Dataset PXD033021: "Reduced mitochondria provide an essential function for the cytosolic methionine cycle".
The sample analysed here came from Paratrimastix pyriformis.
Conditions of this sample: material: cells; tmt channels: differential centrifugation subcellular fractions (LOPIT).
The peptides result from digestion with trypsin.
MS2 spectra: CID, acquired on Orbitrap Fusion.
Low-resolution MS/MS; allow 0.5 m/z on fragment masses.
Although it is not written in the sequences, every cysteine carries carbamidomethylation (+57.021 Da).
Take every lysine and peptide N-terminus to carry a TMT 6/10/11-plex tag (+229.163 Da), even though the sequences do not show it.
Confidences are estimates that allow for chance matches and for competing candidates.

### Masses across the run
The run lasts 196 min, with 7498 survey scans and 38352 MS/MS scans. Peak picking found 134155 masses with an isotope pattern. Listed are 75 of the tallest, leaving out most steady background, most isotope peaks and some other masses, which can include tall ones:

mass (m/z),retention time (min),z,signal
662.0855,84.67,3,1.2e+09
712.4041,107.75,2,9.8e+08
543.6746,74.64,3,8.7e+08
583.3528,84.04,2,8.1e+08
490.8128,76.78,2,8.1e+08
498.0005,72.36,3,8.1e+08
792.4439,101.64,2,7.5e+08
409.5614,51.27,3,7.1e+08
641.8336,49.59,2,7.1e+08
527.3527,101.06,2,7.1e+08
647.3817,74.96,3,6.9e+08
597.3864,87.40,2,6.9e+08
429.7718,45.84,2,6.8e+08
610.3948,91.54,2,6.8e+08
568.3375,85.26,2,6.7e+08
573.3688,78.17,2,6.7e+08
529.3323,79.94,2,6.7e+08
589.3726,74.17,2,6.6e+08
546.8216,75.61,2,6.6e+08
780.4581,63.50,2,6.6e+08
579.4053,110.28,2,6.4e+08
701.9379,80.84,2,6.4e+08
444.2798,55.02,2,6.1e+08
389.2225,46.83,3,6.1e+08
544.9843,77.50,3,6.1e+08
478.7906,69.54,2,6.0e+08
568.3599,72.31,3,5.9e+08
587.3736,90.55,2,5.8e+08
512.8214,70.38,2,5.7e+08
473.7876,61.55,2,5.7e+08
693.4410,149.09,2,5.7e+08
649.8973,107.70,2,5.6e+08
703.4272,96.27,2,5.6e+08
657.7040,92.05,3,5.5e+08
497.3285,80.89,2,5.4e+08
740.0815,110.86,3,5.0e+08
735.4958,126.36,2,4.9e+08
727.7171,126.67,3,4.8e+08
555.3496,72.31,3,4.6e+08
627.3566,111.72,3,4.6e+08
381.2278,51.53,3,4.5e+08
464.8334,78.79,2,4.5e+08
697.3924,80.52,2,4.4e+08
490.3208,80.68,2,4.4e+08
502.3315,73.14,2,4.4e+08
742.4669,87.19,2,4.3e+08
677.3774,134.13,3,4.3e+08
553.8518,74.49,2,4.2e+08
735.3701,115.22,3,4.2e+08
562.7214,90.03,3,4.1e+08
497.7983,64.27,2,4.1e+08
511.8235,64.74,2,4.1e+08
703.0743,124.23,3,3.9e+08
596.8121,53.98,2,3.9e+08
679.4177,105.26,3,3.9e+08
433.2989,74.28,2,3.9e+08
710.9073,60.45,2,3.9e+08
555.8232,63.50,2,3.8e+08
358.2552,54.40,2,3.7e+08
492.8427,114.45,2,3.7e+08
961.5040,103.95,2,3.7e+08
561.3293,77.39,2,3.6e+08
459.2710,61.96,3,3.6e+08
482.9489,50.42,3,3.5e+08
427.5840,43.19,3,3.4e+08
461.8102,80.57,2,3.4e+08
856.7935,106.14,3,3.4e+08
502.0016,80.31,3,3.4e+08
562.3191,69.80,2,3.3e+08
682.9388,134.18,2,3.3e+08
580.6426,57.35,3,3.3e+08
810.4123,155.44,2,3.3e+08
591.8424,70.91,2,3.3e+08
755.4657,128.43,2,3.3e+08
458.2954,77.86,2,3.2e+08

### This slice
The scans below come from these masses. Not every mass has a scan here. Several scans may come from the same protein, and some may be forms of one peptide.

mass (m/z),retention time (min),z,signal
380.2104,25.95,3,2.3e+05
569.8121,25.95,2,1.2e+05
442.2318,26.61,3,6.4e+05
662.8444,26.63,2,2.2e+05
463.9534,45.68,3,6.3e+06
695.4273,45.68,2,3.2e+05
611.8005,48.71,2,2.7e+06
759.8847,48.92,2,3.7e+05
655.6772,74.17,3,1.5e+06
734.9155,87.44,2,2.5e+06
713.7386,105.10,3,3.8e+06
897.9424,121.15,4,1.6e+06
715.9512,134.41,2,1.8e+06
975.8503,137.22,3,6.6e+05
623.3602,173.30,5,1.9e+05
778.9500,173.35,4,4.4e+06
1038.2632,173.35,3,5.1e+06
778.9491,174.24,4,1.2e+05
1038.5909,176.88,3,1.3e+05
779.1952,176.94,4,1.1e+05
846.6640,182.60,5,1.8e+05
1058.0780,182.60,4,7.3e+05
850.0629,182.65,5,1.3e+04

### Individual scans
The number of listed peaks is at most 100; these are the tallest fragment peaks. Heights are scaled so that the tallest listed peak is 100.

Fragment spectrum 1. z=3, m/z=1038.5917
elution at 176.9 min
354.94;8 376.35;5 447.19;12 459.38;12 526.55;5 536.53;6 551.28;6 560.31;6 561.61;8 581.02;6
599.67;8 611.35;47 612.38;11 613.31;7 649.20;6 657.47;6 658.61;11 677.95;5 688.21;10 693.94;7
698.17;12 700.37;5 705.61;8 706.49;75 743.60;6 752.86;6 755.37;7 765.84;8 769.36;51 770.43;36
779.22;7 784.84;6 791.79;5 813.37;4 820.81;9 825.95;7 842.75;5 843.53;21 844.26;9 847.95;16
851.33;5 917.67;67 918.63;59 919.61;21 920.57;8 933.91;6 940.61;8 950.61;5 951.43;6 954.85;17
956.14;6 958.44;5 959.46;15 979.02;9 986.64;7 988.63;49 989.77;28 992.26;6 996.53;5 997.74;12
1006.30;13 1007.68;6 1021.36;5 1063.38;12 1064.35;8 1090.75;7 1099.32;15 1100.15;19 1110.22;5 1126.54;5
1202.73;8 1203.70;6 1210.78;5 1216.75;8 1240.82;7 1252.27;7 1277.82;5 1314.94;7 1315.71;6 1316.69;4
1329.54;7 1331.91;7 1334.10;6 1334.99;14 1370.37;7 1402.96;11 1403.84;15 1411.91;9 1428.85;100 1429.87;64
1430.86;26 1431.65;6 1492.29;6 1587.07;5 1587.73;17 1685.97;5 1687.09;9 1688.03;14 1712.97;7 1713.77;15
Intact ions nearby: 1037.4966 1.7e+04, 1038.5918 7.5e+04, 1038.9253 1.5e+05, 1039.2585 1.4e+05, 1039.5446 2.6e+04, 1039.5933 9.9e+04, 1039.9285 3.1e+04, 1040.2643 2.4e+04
Annotation:
376.35  y1
447.19  y2
560.31  y3
917.67  y6
459.38  y6++
988.63  y7
1202.73  y9
1331.91  y10
1402.96  y11
1685.97  y14
843.53  y14++
1252.27  y21++
611.35  b4
658.61  b10++
1428.85  b11
1063.38  b18++
1099.32  b19++
1277.82  b22++
612.38  b4 iso1
989.77  y7 iso1
1429.87  b11 iso1
Proposed peptides:
  NPAVPLQ(+0.98)TYTIPSVAEDVAPFLIAK: very likely, 85%
  N(+0.98)PAVPLQTYTIPSVAEDVAPFLIAK: long shot, 10%
These differ only in where the modification sits.

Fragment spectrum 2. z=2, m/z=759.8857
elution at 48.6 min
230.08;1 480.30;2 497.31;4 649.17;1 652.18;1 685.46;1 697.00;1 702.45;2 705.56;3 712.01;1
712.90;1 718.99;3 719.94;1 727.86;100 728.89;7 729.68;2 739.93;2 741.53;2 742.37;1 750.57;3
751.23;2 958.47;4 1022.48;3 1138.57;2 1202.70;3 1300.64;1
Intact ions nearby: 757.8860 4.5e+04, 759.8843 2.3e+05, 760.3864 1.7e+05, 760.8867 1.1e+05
Annotation:
497.31  y4
958.47  y8
1202.70  y10
1022.48  b7
Proposed peptides:
  SPM(+15.99)QTTMPPQR: very likely, 85%

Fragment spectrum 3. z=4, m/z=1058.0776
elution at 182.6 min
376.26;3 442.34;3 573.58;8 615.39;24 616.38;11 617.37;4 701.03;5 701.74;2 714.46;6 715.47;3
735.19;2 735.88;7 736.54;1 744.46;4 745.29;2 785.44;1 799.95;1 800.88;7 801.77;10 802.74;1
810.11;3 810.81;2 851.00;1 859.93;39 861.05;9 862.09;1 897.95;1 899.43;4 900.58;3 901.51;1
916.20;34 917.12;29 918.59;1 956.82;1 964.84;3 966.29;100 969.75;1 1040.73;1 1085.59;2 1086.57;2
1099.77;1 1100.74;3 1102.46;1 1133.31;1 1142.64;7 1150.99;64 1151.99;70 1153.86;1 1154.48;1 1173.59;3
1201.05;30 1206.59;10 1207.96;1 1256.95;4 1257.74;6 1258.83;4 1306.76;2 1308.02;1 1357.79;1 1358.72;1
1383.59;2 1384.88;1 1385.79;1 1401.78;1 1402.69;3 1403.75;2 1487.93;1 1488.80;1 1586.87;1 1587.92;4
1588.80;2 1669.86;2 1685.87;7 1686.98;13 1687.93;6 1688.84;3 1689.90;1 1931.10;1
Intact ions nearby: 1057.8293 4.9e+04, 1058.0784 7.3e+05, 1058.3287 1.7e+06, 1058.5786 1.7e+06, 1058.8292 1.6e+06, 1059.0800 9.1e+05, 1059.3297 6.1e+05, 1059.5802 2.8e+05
Annotation:
376.26  y1
615.39  y4
714.46  y5
899.43  y7
1150.99  y21++
1256.95  y23++
442.34  b2
573.58  b3
701.03  b11++
744.46  b12++
859.93  b14++
916.20  b15++
616.38  y4 iso1
715.47  y5 iso1
900.58  y7 iso1
Proposed peptides:
  LVMPSNDVSDLSMVLVPTPTYGEIAGTLTVNAVPAAK: very likely, 90%

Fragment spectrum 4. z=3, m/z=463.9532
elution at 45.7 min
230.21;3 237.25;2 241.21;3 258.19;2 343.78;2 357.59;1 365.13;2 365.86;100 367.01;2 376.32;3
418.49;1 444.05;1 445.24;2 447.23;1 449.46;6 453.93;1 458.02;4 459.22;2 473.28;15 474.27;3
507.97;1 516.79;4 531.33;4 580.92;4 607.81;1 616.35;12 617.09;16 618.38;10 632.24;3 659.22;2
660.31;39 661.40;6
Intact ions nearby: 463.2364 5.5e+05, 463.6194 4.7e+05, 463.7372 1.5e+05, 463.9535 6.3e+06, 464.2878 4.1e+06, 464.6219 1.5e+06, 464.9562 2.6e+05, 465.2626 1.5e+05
Annotation:
376.32  y1
473.28  y2
365.86  y4++
531.33  b3
660.31  b4
458.02  precursor-H2O+++
474.27  y2 iso1
661.40  b4 iso1
Proposed peptides:
  STLETRPK: very likely, 90%

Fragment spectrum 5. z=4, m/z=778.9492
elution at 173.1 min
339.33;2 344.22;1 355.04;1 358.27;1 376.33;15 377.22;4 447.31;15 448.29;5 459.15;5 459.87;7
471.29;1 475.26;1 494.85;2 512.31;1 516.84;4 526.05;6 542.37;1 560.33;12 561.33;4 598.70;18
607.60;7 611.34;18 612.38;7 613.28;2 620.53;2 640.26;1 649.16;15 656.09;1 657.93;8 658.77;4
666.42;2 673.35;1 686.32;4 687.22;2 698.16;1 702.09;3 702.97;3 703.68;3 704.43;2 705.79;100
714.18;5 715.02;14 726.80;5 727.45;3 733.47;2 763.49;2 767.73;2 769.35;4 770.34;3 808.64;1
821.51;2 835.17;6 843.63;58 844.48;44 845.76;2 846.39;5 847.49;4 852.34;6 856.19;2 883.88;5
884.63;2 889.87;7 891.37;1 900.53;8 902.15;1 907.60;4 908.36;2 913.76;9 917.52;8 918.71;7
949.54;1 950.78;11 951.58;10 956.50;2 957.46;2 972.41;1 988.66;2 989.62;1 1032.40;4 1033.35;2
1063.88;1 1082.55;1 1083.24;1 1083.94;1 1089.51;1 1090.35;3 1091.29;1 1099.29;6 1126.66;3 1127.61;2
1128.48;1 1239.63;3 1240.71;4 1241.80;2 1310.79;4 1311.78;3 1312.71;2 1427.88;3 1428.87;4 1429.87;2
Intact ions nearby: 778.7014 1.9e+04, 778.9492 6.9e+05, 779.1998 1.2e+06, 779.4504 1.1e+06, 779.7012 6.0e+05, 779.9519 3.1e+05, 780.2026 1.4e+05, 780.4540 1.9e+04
Against scan 1, the neutral mass is about 0.99 Da lighter. Recurring here: that scan's b4, y1, y2, y3, y6, y7 and y14++.
Annotation:
376.33  y1
447.31  y2
560.33  y3
917.52  y6
988.66  y7
494.85  y7++
843.63  y14++
950.78  y16++
611.34  b4
821.51  b6
1427.88  b11
900.53  y6-NH3 or y15++
377.22  y1 iso1
448.29  y2 iso1
561.33  y3 iso1
612.38  b4 iso1
989.62  y7 iso1
Proposed peptides:
  NPAVPLQTYTIPSVAEDVAPFLIAK: near certain, 99%

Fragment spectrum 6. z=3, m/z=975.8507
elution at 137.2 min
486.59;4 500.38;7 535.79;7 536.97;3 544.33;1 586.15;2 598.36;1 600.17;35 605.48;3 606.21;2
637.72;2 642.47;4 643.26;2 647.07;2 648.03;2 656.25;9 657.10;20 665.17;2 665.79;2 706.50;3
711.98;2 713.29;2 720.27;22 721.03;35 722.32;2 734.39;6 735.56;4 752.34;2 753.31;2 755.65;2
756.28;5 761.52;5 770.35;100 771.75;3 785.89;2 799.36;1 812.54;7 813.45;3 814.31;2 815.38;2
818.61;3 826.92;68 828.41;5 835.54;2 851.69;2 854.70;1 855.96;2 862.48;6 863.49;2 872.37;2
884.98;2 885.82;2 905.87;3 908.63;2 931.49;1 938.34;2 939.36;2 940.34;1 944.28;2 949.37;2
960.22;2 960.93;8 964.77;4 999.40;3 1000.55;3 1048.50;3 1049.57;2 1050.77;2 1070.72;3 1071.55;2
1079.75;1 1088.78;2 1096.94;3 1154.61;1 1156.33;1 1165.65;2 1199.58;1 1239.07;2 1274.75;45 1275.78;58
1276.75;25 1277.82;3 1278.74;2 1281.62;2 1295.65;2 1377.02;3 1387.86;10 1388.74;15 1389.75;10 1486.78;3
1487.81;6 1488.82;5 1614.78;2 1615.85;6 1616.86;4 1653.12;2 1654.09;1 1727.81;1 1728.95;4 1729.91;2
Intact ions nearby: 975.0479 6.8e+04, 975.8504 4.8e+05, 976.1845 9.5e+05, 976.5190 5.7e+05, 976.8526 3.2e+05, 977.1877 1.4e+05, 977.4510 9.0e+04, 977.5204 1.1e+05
Annotation:
1048.50  y8
1274.75  y10
1387.86  y11
1486.78  y12
1096.94  y18++
605.48  b3
734.39  b4
862.48  b5
500.38  b6++
1070.72  b7
600.17  b8++
656.25  b9++
720.27  b10++
770.35  b11++
826.92  b12++
706.50  a4
863.49  b5 iso1
1049.57  y8 iso1
1071.55  b7 iso1
Proposed peptides:
  YLVEQHAQIQVIPEYASEFIYR: near certain, 99%

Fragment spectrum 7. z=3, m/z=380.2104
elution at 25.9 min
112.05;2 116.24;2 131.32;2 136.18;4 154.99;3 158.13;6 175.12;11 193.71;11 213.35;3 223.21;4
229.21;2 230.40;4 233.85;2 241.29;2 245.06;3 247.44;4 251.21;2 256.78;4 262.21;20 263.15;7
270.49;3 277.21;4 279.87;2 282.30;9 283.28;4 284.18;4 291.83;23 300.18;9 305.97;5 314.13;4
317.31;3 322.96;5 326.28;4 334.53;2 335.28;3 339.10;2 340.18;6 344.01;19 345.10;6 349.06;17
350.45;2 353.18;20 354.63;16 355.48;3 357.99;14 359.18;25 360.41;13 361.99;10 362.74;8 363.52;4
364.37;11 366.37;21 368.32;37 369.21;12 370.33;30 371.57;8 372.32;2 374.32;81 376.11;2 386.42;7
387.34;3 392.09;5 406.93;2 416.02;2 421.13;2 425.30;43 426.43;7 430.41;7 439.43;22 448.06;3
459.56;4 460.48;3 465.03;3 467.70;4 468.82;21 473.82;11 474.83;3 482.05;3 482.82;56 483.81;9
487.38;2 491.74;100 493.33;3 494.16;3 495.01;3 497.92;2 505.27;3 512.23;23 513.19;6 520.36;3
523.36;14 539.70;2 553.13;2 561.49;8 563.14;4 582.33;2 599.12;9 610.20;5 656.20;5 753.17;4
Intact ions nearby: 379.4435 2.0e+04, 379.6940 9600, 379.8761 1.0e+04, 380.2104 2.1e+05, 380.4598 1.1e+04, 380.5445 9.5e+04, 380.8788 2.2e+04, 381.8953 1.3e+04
Annotation:
175.12  y1
262.21  y2
425.30  y3
512.23  y4
599.12  y5
300.18  y5++
386.42  b1
193.71  b1++
357.99  b5++
439.43  b6++
482.82  b7++
368.32  y7-H2O++
523.36  b3-NH3
473.82  b7-H2O++
374.32  precursor-H2O+++
136.18  imm. Y
426.43  y3 iso1
513.19  y4 iso1
Proposed peptides:
  RPGSSYSR: very likely, 90%

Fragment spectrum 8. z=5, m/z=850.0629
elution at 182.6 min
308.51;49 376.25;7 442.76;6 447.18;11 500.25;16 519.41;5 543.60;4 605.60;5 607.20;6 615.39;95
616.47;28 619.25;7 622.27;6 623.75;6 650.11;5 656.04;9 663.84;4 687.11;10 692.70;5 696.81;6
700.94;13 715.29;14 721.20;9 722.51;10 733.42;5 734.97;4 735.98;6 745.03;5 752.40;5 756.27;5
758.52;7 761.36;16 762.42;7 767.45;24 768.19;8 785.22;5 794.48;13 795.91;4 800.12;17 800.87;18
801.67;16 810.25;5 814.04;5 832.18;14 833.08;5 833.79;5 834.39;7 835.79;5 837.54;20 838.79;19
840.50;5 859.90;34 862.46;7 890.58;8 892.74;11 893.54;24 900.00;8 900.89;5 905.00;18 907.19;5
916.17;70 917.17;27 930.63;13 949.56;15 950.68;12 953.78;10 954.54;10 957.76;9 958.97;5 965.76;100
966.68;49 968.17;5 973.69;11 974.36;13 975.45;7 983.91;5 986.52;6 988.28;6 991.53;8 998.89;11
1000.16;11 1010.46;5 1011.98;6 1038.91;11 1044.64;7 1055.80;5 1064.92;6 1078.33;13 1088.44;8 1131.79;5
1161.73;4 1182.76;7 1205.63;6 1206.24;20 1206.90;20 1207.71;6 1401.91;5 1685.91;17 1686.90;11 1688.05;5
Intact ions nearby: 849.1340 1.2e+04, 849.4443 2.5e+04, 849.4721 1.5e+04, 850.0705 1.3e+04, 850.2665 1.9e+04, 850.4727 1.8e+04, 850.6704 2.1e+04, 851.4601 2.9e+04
Annotation:
376.25  y1
447.18  y2
615.39  y4
308.51  y4++
986.52  b7
700.94  b11++
973.69  b16++
767.45  y6-H2O
500.25  y3-H2O or y8++
616.47  y4 iso1
Proposed peptides:
  LVMPSNDVSDLSM(+15.99)VLVPTPTYGEIAGTLTVNAVPAAK picked at isotope +1: likely, 70%
  LVM(+15.99)PSNDVSDLSMVLVPTPTYGEIAGTLTVNAVPAAK picked at isotope +1: long shot, 15%
These differ only in where the modification sits.

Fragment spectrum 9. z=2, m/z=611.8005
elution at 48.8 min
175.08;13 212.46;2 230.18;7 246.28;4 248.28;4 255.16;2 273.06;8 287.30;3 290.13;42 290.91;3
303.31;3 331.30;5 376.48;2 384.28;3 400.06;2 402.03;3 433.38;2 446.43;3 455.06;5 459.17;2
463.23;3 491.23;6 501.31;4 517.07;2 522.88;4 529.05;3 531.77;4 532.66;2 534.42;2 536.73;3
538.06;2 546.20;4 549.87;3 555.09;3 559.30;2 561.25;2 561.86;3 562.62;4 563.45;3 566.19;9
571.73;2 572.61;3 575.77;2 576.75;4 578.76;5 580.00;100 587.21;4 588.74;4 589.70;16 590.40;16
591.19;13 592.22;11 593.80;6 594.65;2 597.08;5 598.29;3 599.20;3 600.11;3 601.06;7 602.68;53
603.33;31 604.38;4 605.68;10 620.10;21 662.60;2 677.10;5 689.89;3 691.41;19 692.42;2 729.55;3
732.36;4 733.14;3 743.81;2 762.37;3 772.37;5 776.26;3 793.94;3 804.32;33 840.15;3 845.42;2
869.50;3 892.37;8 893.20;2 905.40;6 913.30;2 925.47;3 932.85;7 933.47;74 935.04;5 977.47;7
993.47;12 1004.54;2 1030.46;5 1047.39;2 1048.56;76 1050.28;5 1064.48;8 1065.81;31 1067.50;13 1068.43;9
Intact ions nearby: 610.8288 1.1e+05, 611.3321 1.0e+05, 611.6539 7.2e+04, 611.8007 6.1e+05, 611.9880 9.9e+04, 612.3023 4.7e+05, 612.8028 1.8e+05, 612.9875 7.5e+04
Annotation:
175.08  y1
290.13  y2
603.33  y5
732.36  y6
892.37  y7
331.30  b1
491.23  b2
620.10  b3
691.41  b4
804.32  b5
933.47  b6
1048.56  b7
273.06  y2-NH3
1030.46  b7-H2O
303.31  a1
463.23  a2
602.68  precursor-H2O++
604.38  y5 iso1
692.42  b4 iso1
893.20  y7 iso1
Proposed peptides:
  TCEALEDR: near certain, 99%

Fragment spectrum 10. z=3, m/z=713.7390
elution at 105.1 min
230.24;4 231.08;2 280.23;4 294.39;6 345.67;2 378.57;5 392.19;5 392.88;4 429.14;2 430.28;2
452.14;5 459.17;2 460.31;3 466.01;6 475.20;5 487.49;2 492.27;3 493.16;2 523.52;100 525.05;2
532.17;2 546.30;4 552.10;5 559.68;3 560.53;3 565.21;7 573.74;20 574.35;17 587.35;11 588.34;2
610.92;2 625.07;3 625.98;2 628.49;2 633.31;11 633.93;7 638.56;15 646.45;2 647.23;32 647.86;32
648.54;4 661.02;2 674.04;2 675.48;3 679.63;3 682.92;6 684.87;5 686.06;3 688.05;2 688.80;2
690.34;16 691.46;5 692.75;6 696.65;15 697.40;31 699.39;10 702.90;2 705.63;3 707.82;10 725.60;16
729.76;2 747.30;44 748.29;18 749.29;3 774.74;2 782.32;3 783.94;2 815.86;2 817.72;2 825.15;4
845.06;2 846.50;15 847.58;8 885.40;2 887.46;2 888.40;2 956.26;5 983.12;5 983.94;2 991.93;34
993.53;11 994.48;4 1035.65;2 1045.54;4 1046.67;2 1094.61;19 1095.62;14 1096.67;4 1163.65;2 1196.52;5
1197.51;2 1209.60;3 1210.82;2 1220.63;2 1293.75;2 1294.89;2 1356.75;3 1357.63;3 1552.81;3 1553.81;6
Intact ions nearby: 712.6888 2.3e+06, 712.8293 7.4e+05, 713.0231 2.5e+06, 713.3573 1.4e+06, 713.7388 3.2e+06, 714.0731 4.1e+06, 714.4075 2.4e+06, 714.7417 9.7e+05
Annotation:
492.27  y4
690.34  y6
345.67  y6++
747.30  y7
846.50  y8
993.53  y9
1094.61  y10
1209.60  y11
1356.75  y12
1552.81  y14
587.35  b1
523.52  b5++
573.74  b6++
1293.75  b7
647.23  b7++
697.40  b8++
725.60  b9++
983.12  b14++
475.20  y4-NH3
638.56  b7-H2O++
707.82  precursor-H2O+++
588.34  b1 iso1
691.46  y6 iso1
748.29  y7 iso1
847.58  y8 iso1
994.48  y9 iso1
1095.62  y10 iso1
1294.89  b7 iso1
1357.63  y12 iso1
Proposed peptides:
  KPVFDTFVGPTGPYR: near certain, 99%

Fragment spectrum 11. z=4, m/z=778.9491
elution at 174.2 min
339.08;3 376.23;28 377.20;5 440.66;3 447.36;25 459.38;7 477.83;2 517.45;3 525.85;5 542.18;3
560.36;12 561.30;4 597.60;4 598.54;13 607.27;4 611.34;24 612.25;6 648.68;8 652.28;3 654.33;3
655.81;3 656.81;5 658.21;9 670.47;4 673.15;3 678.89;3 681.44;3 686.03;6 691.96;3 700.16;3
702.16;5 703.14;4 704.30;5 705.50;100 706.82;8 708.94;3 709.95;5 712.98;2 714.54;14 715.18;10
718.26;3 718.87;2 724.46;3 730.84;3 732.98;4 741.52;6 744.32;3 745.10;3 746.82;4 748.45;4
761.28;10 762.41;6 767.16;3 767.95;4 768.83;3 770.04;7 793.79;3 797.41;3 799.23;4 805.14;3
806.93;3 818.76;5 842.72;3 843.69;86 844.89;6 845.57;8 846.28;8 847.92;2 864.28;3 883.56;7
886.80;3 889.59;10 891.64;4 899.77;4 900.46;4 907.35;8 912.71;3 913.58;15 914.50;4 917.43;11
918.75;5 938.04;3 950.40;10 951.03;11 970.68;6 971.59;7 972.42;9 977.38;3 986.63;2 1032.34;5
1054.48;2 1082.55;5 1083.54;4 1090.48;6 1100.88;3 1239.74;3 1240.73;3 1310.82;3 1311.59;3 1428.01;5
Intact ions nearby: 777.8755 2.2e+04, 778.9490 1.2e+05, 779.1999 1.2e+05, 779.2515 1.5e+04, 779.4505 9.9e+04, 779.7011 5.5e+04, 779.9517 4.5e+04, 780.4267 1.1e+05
The same precursor as scan 5. Shared peaks include scan 5's b4, y1, y2, y3, y6, y14++ and y16++.
Annotation:
376.23  y1
447.36  y2
560.36  y3
917.43  y6
843.69  y14++
951.03  y16++
1082.55  y18++
611.34  b4
714.54  b11++
971.59  y7-NH3
705.50  b11-H2O++
377.20  y1 iso1
561.30  y3 iso1
612.25  b4 iso1
Proposed peptides:
  NPAVPLQTYTIPSVAEDVAPFLIAK: near certain, 99%

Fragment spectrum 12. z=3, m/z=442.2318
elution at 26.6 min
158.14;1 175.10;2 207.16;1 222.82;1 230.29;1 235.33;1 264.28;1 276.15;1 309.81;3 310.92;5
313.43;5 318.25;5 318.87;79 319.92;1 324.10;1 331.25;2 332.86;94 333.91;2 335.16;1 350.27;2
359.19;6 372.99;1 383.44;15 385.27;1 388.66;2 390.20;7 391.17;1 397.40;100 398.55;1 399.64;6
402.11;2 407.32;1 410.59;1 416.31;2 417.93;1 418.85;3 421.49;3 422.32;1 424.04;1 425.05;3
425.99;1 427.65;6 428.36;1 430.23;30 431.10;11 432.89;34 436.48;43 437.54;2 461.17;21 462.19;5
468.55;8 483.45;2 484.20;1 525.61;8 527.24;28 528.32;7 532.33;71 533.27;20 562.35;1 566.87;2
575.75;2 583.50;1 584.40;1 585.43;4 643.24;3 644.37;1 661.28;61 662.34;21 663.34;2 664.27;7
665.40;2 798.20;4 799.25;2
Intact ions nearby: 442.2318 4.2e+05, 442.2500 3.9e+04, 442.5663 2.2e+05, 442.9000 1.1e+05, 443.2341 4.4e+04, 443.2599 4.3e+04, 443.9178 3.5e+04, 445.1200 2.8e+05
Annotation:
175.10  y1
390.20  y3
461.17  y4
532.33  y5
661.28  y6
399.64  y7++
359.19  b1
430.23  b2
527.24  b3
664.27  b4
332.86  b4++
397.40  b5++
432.89  b6++
468.55  b7++
525.61  b8++
575.75  b9++
643.24  y6-H2O
436.48  precursor-H2O+++
391.17  y3 iso1
431.10  b2 iso1
462.19  y4 iso1
528.32  b3 iso1
533.27  y5 iso1
644.37  y6-H2O iso1
662.34  y6 iso1
665.40  b4 iso1
Proposed peptides:
  EAPHEAANTR: near certain, 99%

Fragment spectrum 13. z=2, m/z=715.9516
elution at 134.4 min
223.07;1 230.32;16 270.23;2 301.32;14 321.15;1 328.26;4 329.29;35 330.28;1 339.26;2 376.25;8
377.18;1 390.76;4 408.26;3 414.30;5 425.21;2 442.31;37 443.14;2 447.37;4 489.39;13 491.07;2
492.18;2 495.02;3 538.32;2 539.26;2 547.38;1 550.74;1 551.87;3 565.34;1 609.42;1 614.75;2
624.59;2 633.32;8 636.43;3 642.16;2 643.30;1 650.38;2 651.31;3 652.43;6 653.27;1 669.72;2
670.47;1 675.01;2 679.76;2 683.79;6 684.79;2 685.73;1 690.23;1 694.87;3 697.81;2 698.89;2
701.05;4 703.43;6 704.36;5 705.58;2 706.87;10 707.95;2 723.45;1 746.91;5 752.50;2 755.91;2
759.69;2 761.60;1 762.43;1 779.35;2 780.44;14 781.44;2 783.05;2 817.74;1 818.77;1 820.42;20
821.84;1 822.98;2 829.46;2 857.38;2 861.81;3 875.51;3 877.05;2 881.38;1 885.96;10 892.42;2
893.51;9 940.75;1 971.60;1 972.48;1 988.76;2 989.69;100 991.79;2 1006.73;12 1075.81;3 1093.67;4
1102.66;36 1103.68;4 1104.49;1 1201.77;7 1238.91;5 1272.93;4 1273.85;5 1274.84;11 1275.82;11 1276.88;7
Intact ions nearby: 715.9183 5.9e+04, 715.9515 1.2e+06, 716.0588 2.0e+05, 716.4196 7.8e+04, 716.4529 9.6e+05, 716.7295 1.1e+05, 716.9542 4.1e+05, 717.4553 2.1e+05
Annotation:
651.31  y5
779.35  y6
989.69  y8
1102.66  y9
551.87  y9++
329.29  b1
442.31  b2
652.43  b4
780.44  b5
893.51  b6
1006.73  b7
1093.67  b8
408.26  y3-NH3
633.32  y5-H2O
988.76  b7-H2O
1075.81  b8-H2O
1238.91  b9-H2O
301.32  a1
414.30  a2
706.87  precursor-H2O++
443.14  b2 iso1
653.27  b4 iso1
781.44  b5 iso1
1103.68  y9 iso1
Proposed peptides:
  VIPLQLISYR: near certain, 99%

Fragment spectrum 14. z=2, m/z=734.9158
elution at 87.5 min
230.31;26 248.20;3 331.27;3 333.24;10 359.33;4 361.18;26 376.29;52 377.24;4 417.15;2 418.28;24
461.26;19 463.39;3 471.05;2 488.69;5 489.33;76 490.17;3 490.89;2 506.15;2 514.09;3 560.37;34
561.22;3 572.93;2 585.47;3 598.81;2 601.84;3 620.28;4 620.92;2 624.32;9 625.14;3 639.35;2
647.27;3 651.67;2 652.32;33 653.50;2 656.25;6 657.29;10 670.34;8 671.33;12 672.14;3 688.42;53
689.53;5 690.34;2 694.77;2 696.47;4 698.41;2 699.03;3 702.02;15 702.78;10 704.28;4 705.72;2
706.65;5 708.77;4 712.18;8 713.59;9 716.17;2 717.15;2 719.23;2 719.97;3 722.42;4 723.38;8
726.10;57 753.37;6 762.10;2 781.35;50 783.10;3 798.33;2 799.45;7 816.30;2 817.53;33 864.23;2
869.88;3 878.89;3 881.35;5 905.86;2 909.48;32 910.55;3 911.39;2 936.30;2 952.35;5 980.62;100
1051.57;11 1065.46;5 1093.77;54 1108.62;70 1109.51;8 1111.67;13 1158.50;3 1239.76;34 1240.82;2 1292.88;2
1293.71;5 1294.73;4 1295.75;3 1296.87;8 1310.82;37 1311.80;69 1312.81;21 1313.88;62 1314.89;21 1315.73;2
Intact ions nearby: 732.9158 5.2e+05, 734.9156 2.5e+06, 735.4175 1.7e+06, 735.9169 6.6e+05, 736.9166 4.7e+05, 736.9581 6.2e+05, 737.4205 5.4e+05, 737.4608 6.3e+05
Annotation:
376.29  y1
560.37  y3
688.42  y4
817.53  y5
980.62  y6
1051.57  y7
1108.62  y8
361.18  b1
418.28  b2
652.32  b4
781.35  b5
909.48  b6
359.33  y1-NH3
799.45  y5-H2O
333.24  a1
461.26  a3
624.32  a4
753.37  a5
489.33  y2 or b3
726.10  precursor-H2O++
377.24  y1 iso1
561.22  y3 iso1
653.50  b4 iso1
689.53  y4 iso1
910.55  b6 iso1
1109.51  y8 iso1
Proposed peptides:
  MGAYEQALK: near certain, 99%

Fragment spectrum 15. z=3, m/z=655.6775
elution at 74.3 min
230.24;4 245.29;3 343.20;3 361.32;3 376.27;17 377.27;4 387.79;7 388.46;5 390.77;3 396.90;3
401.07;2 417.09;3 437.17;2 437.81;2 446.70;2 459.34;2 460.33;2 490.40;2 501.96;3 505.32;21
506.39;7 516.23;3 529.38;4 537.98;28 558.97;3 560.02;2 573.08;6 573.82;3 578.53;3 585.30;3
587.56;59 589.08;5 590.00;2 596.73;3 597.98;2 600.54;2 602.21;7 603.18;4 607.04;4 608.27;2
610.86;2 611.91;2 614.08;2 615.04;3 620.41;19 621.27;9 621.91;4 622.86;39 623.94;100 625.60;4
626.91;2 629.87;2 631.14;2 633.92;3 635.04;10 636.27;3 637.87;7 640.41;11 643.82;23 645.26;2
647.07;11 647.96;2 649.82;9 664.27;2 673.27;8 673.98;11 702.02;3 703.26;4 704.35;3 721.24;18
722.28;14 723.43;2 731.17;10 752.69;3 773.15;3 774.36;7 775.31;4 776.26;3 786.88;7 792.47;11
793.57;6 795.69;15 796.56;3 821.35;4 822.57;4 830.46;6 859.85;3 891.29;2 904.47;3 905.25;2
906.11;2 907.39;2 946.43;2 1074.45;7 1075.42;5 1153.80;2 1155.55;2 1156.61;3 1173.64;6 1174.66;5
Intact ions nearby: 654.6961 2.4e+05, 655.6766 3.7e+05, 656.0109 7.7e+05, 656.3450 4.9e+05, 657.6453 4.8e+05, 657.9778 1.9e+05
Annotation:
376.27  y1
505.32  y2
620.41  y3
721.24  y4
792.47  y5
830.46  b6
1074.45  b8
537.98  b8++
1173.64  b9
587.56  b9++
622.86  b10++
731.17  b12++
795.69  b13++ or y13-H2O++
649.82  precursor-H2O+++
377.27  y1 iso1
506.39  y2 iso1
621.27  y3 iso1
793.57  y5 iso1
1075.42  b8 iso1
1174.66  b9 iso1
Proposed peptides:
  QGSSLQDEVATDEK: near certain, 99%

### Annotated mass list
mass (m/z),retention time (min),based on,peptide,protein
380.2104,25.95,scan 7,RPGSSYSR,Uncharacterized protein (A0ABQ8UVN8)
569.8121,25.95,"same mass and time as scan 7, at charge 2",RPGSSYSR,Uncharacterized protein (A0ABQ8UVN8)
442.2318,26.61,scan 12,EAPHEAANTR,Nodal modulator 3 (A0ABQ8UQM5)
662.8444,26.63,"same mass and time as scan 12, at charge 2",EAPHEAANTR,Nodal modulator 3 (A0ABQ8UQM5)
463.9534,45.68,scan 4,STLETRPK,Nodal modulator 3 (A0ABQ8UQM5)
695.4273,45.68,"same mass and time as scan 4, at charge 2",STLETRPK,Nodal modulator 3 (A0ABQ8UQM5)
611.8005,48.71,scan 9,TCEALEDR,Intraflagellar transport protein 88 (A0ABQ8UNH2)
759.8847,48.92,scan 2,SPM(+15.99)QTTMPPQR,Nodal modulator 3 (A0ABQ8UQM5)
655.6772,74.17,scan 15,QGSSLQDEVATDEK,Nodal modulator 3 (A0ABQ8UQM5)
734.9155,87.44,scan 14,MGAYEQALK,Intraflagellar transport protein 88 (A0ABQ8UNH2)
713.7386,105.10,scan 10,KPVFDTFVGPTGPYR,Uncharacterized protein (A0ABQ8UVN8)
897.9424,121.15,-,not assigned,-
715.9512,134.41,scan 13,VIPLQLISYR,glutamine--fructose-6-phosphate transaminase (isomerizing) (A0ABQ8UDD4)
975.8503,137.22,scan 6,YLVEQHAQIQVIPEYASEFIYR,glutamine--fructose-6-phosphate transaminase (isomerizing) (A0ABQ8UDD4)
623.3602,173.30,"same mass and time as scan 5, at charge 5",NPAVPLQTYTIPSVAEDVAPFLIAK,Nodal modulator 3 (A0ABQ8UQM5)
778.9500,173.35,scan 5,NPAVPLQTYTIPSVAEDVAPFLIAK,Nodal modulator 3 (A0ABQ8UQM5)
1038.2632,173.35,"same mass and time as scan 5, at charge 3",NPAVPLQTYTIPSVAEDVAPFLIAK,Nodal modulator 3 (A0ABQ8UQM5)
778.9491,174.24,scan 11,NPAVPLQTYTIPSVAEDVAPFLIAK,Nodal modulator 3 (A0ABQ8UQM5)
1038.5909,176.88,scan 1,NPAVPLQ(+0.98)TYTIPSVAEDVAPFLIAK (site uncertain),Nodal modulator 3 (A0ABQ8UQM5)
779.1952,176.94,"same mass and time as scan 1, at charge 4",NPAVPLQ(+0.98)TYTIPSVAEDVAPFLIAK (site uncertain),Nodal modulator 3 (A0ABQ8UQM5)
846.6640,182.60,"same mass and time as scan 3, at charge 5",LVMPSNDVSDLSMVLVPTPTYGEIAGTLTVNAVPAAK,Nodal modulator 3 (A0ABQ8UQM5)
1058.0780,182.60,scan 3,LVMPSNDVSDLSMVLVPTPTYGEIAGTLTVNAVPAAK,Nodal modulator 3 (A0ABQ8UQM5)
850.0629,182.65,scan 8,LVMPSNDVSDLSM(+15.99)VLVPTPTYGEIAGTLTVNAVPAAK picked at isotope +1 (site uncertain),Nodal modulator 3 (A0ABQ8UQM5)

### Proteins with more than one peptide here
- Scans 1, 2, 3, 4, 5, 8, 11, 12 and 15: 6 peptides of Nodal modulator 3 (PAPYR_3891, A0ABQ8UQM5). These scans cover residues 944-957, 977-987, 989-1025, 1040-1064, 1113-1122 and 1168-1175 of its 1213 residues.
- Scans 6 and 13: 2 peptides of glutamine--fructose-6-phosphate transaminase (isomerizing) (PAPYR_7216, A0ABQ8UDD4). These scans cover residues 327-348 and 594-603 of its 625 residues.
- Scans 7 and 10: 2 peptides of Uncharacterized protein (PAPYR_177, A0ABQ8UVN8). These scans cover residues 119-126 and 198-212 of its 313 residues.
- Scans 9 and 14: 2 peptides of Intraflagellar transport protein 88 (PAPYR_3889, A0ABQ8UNH2). These scans cover residues 379-386 and 483-491 of its 534 residues.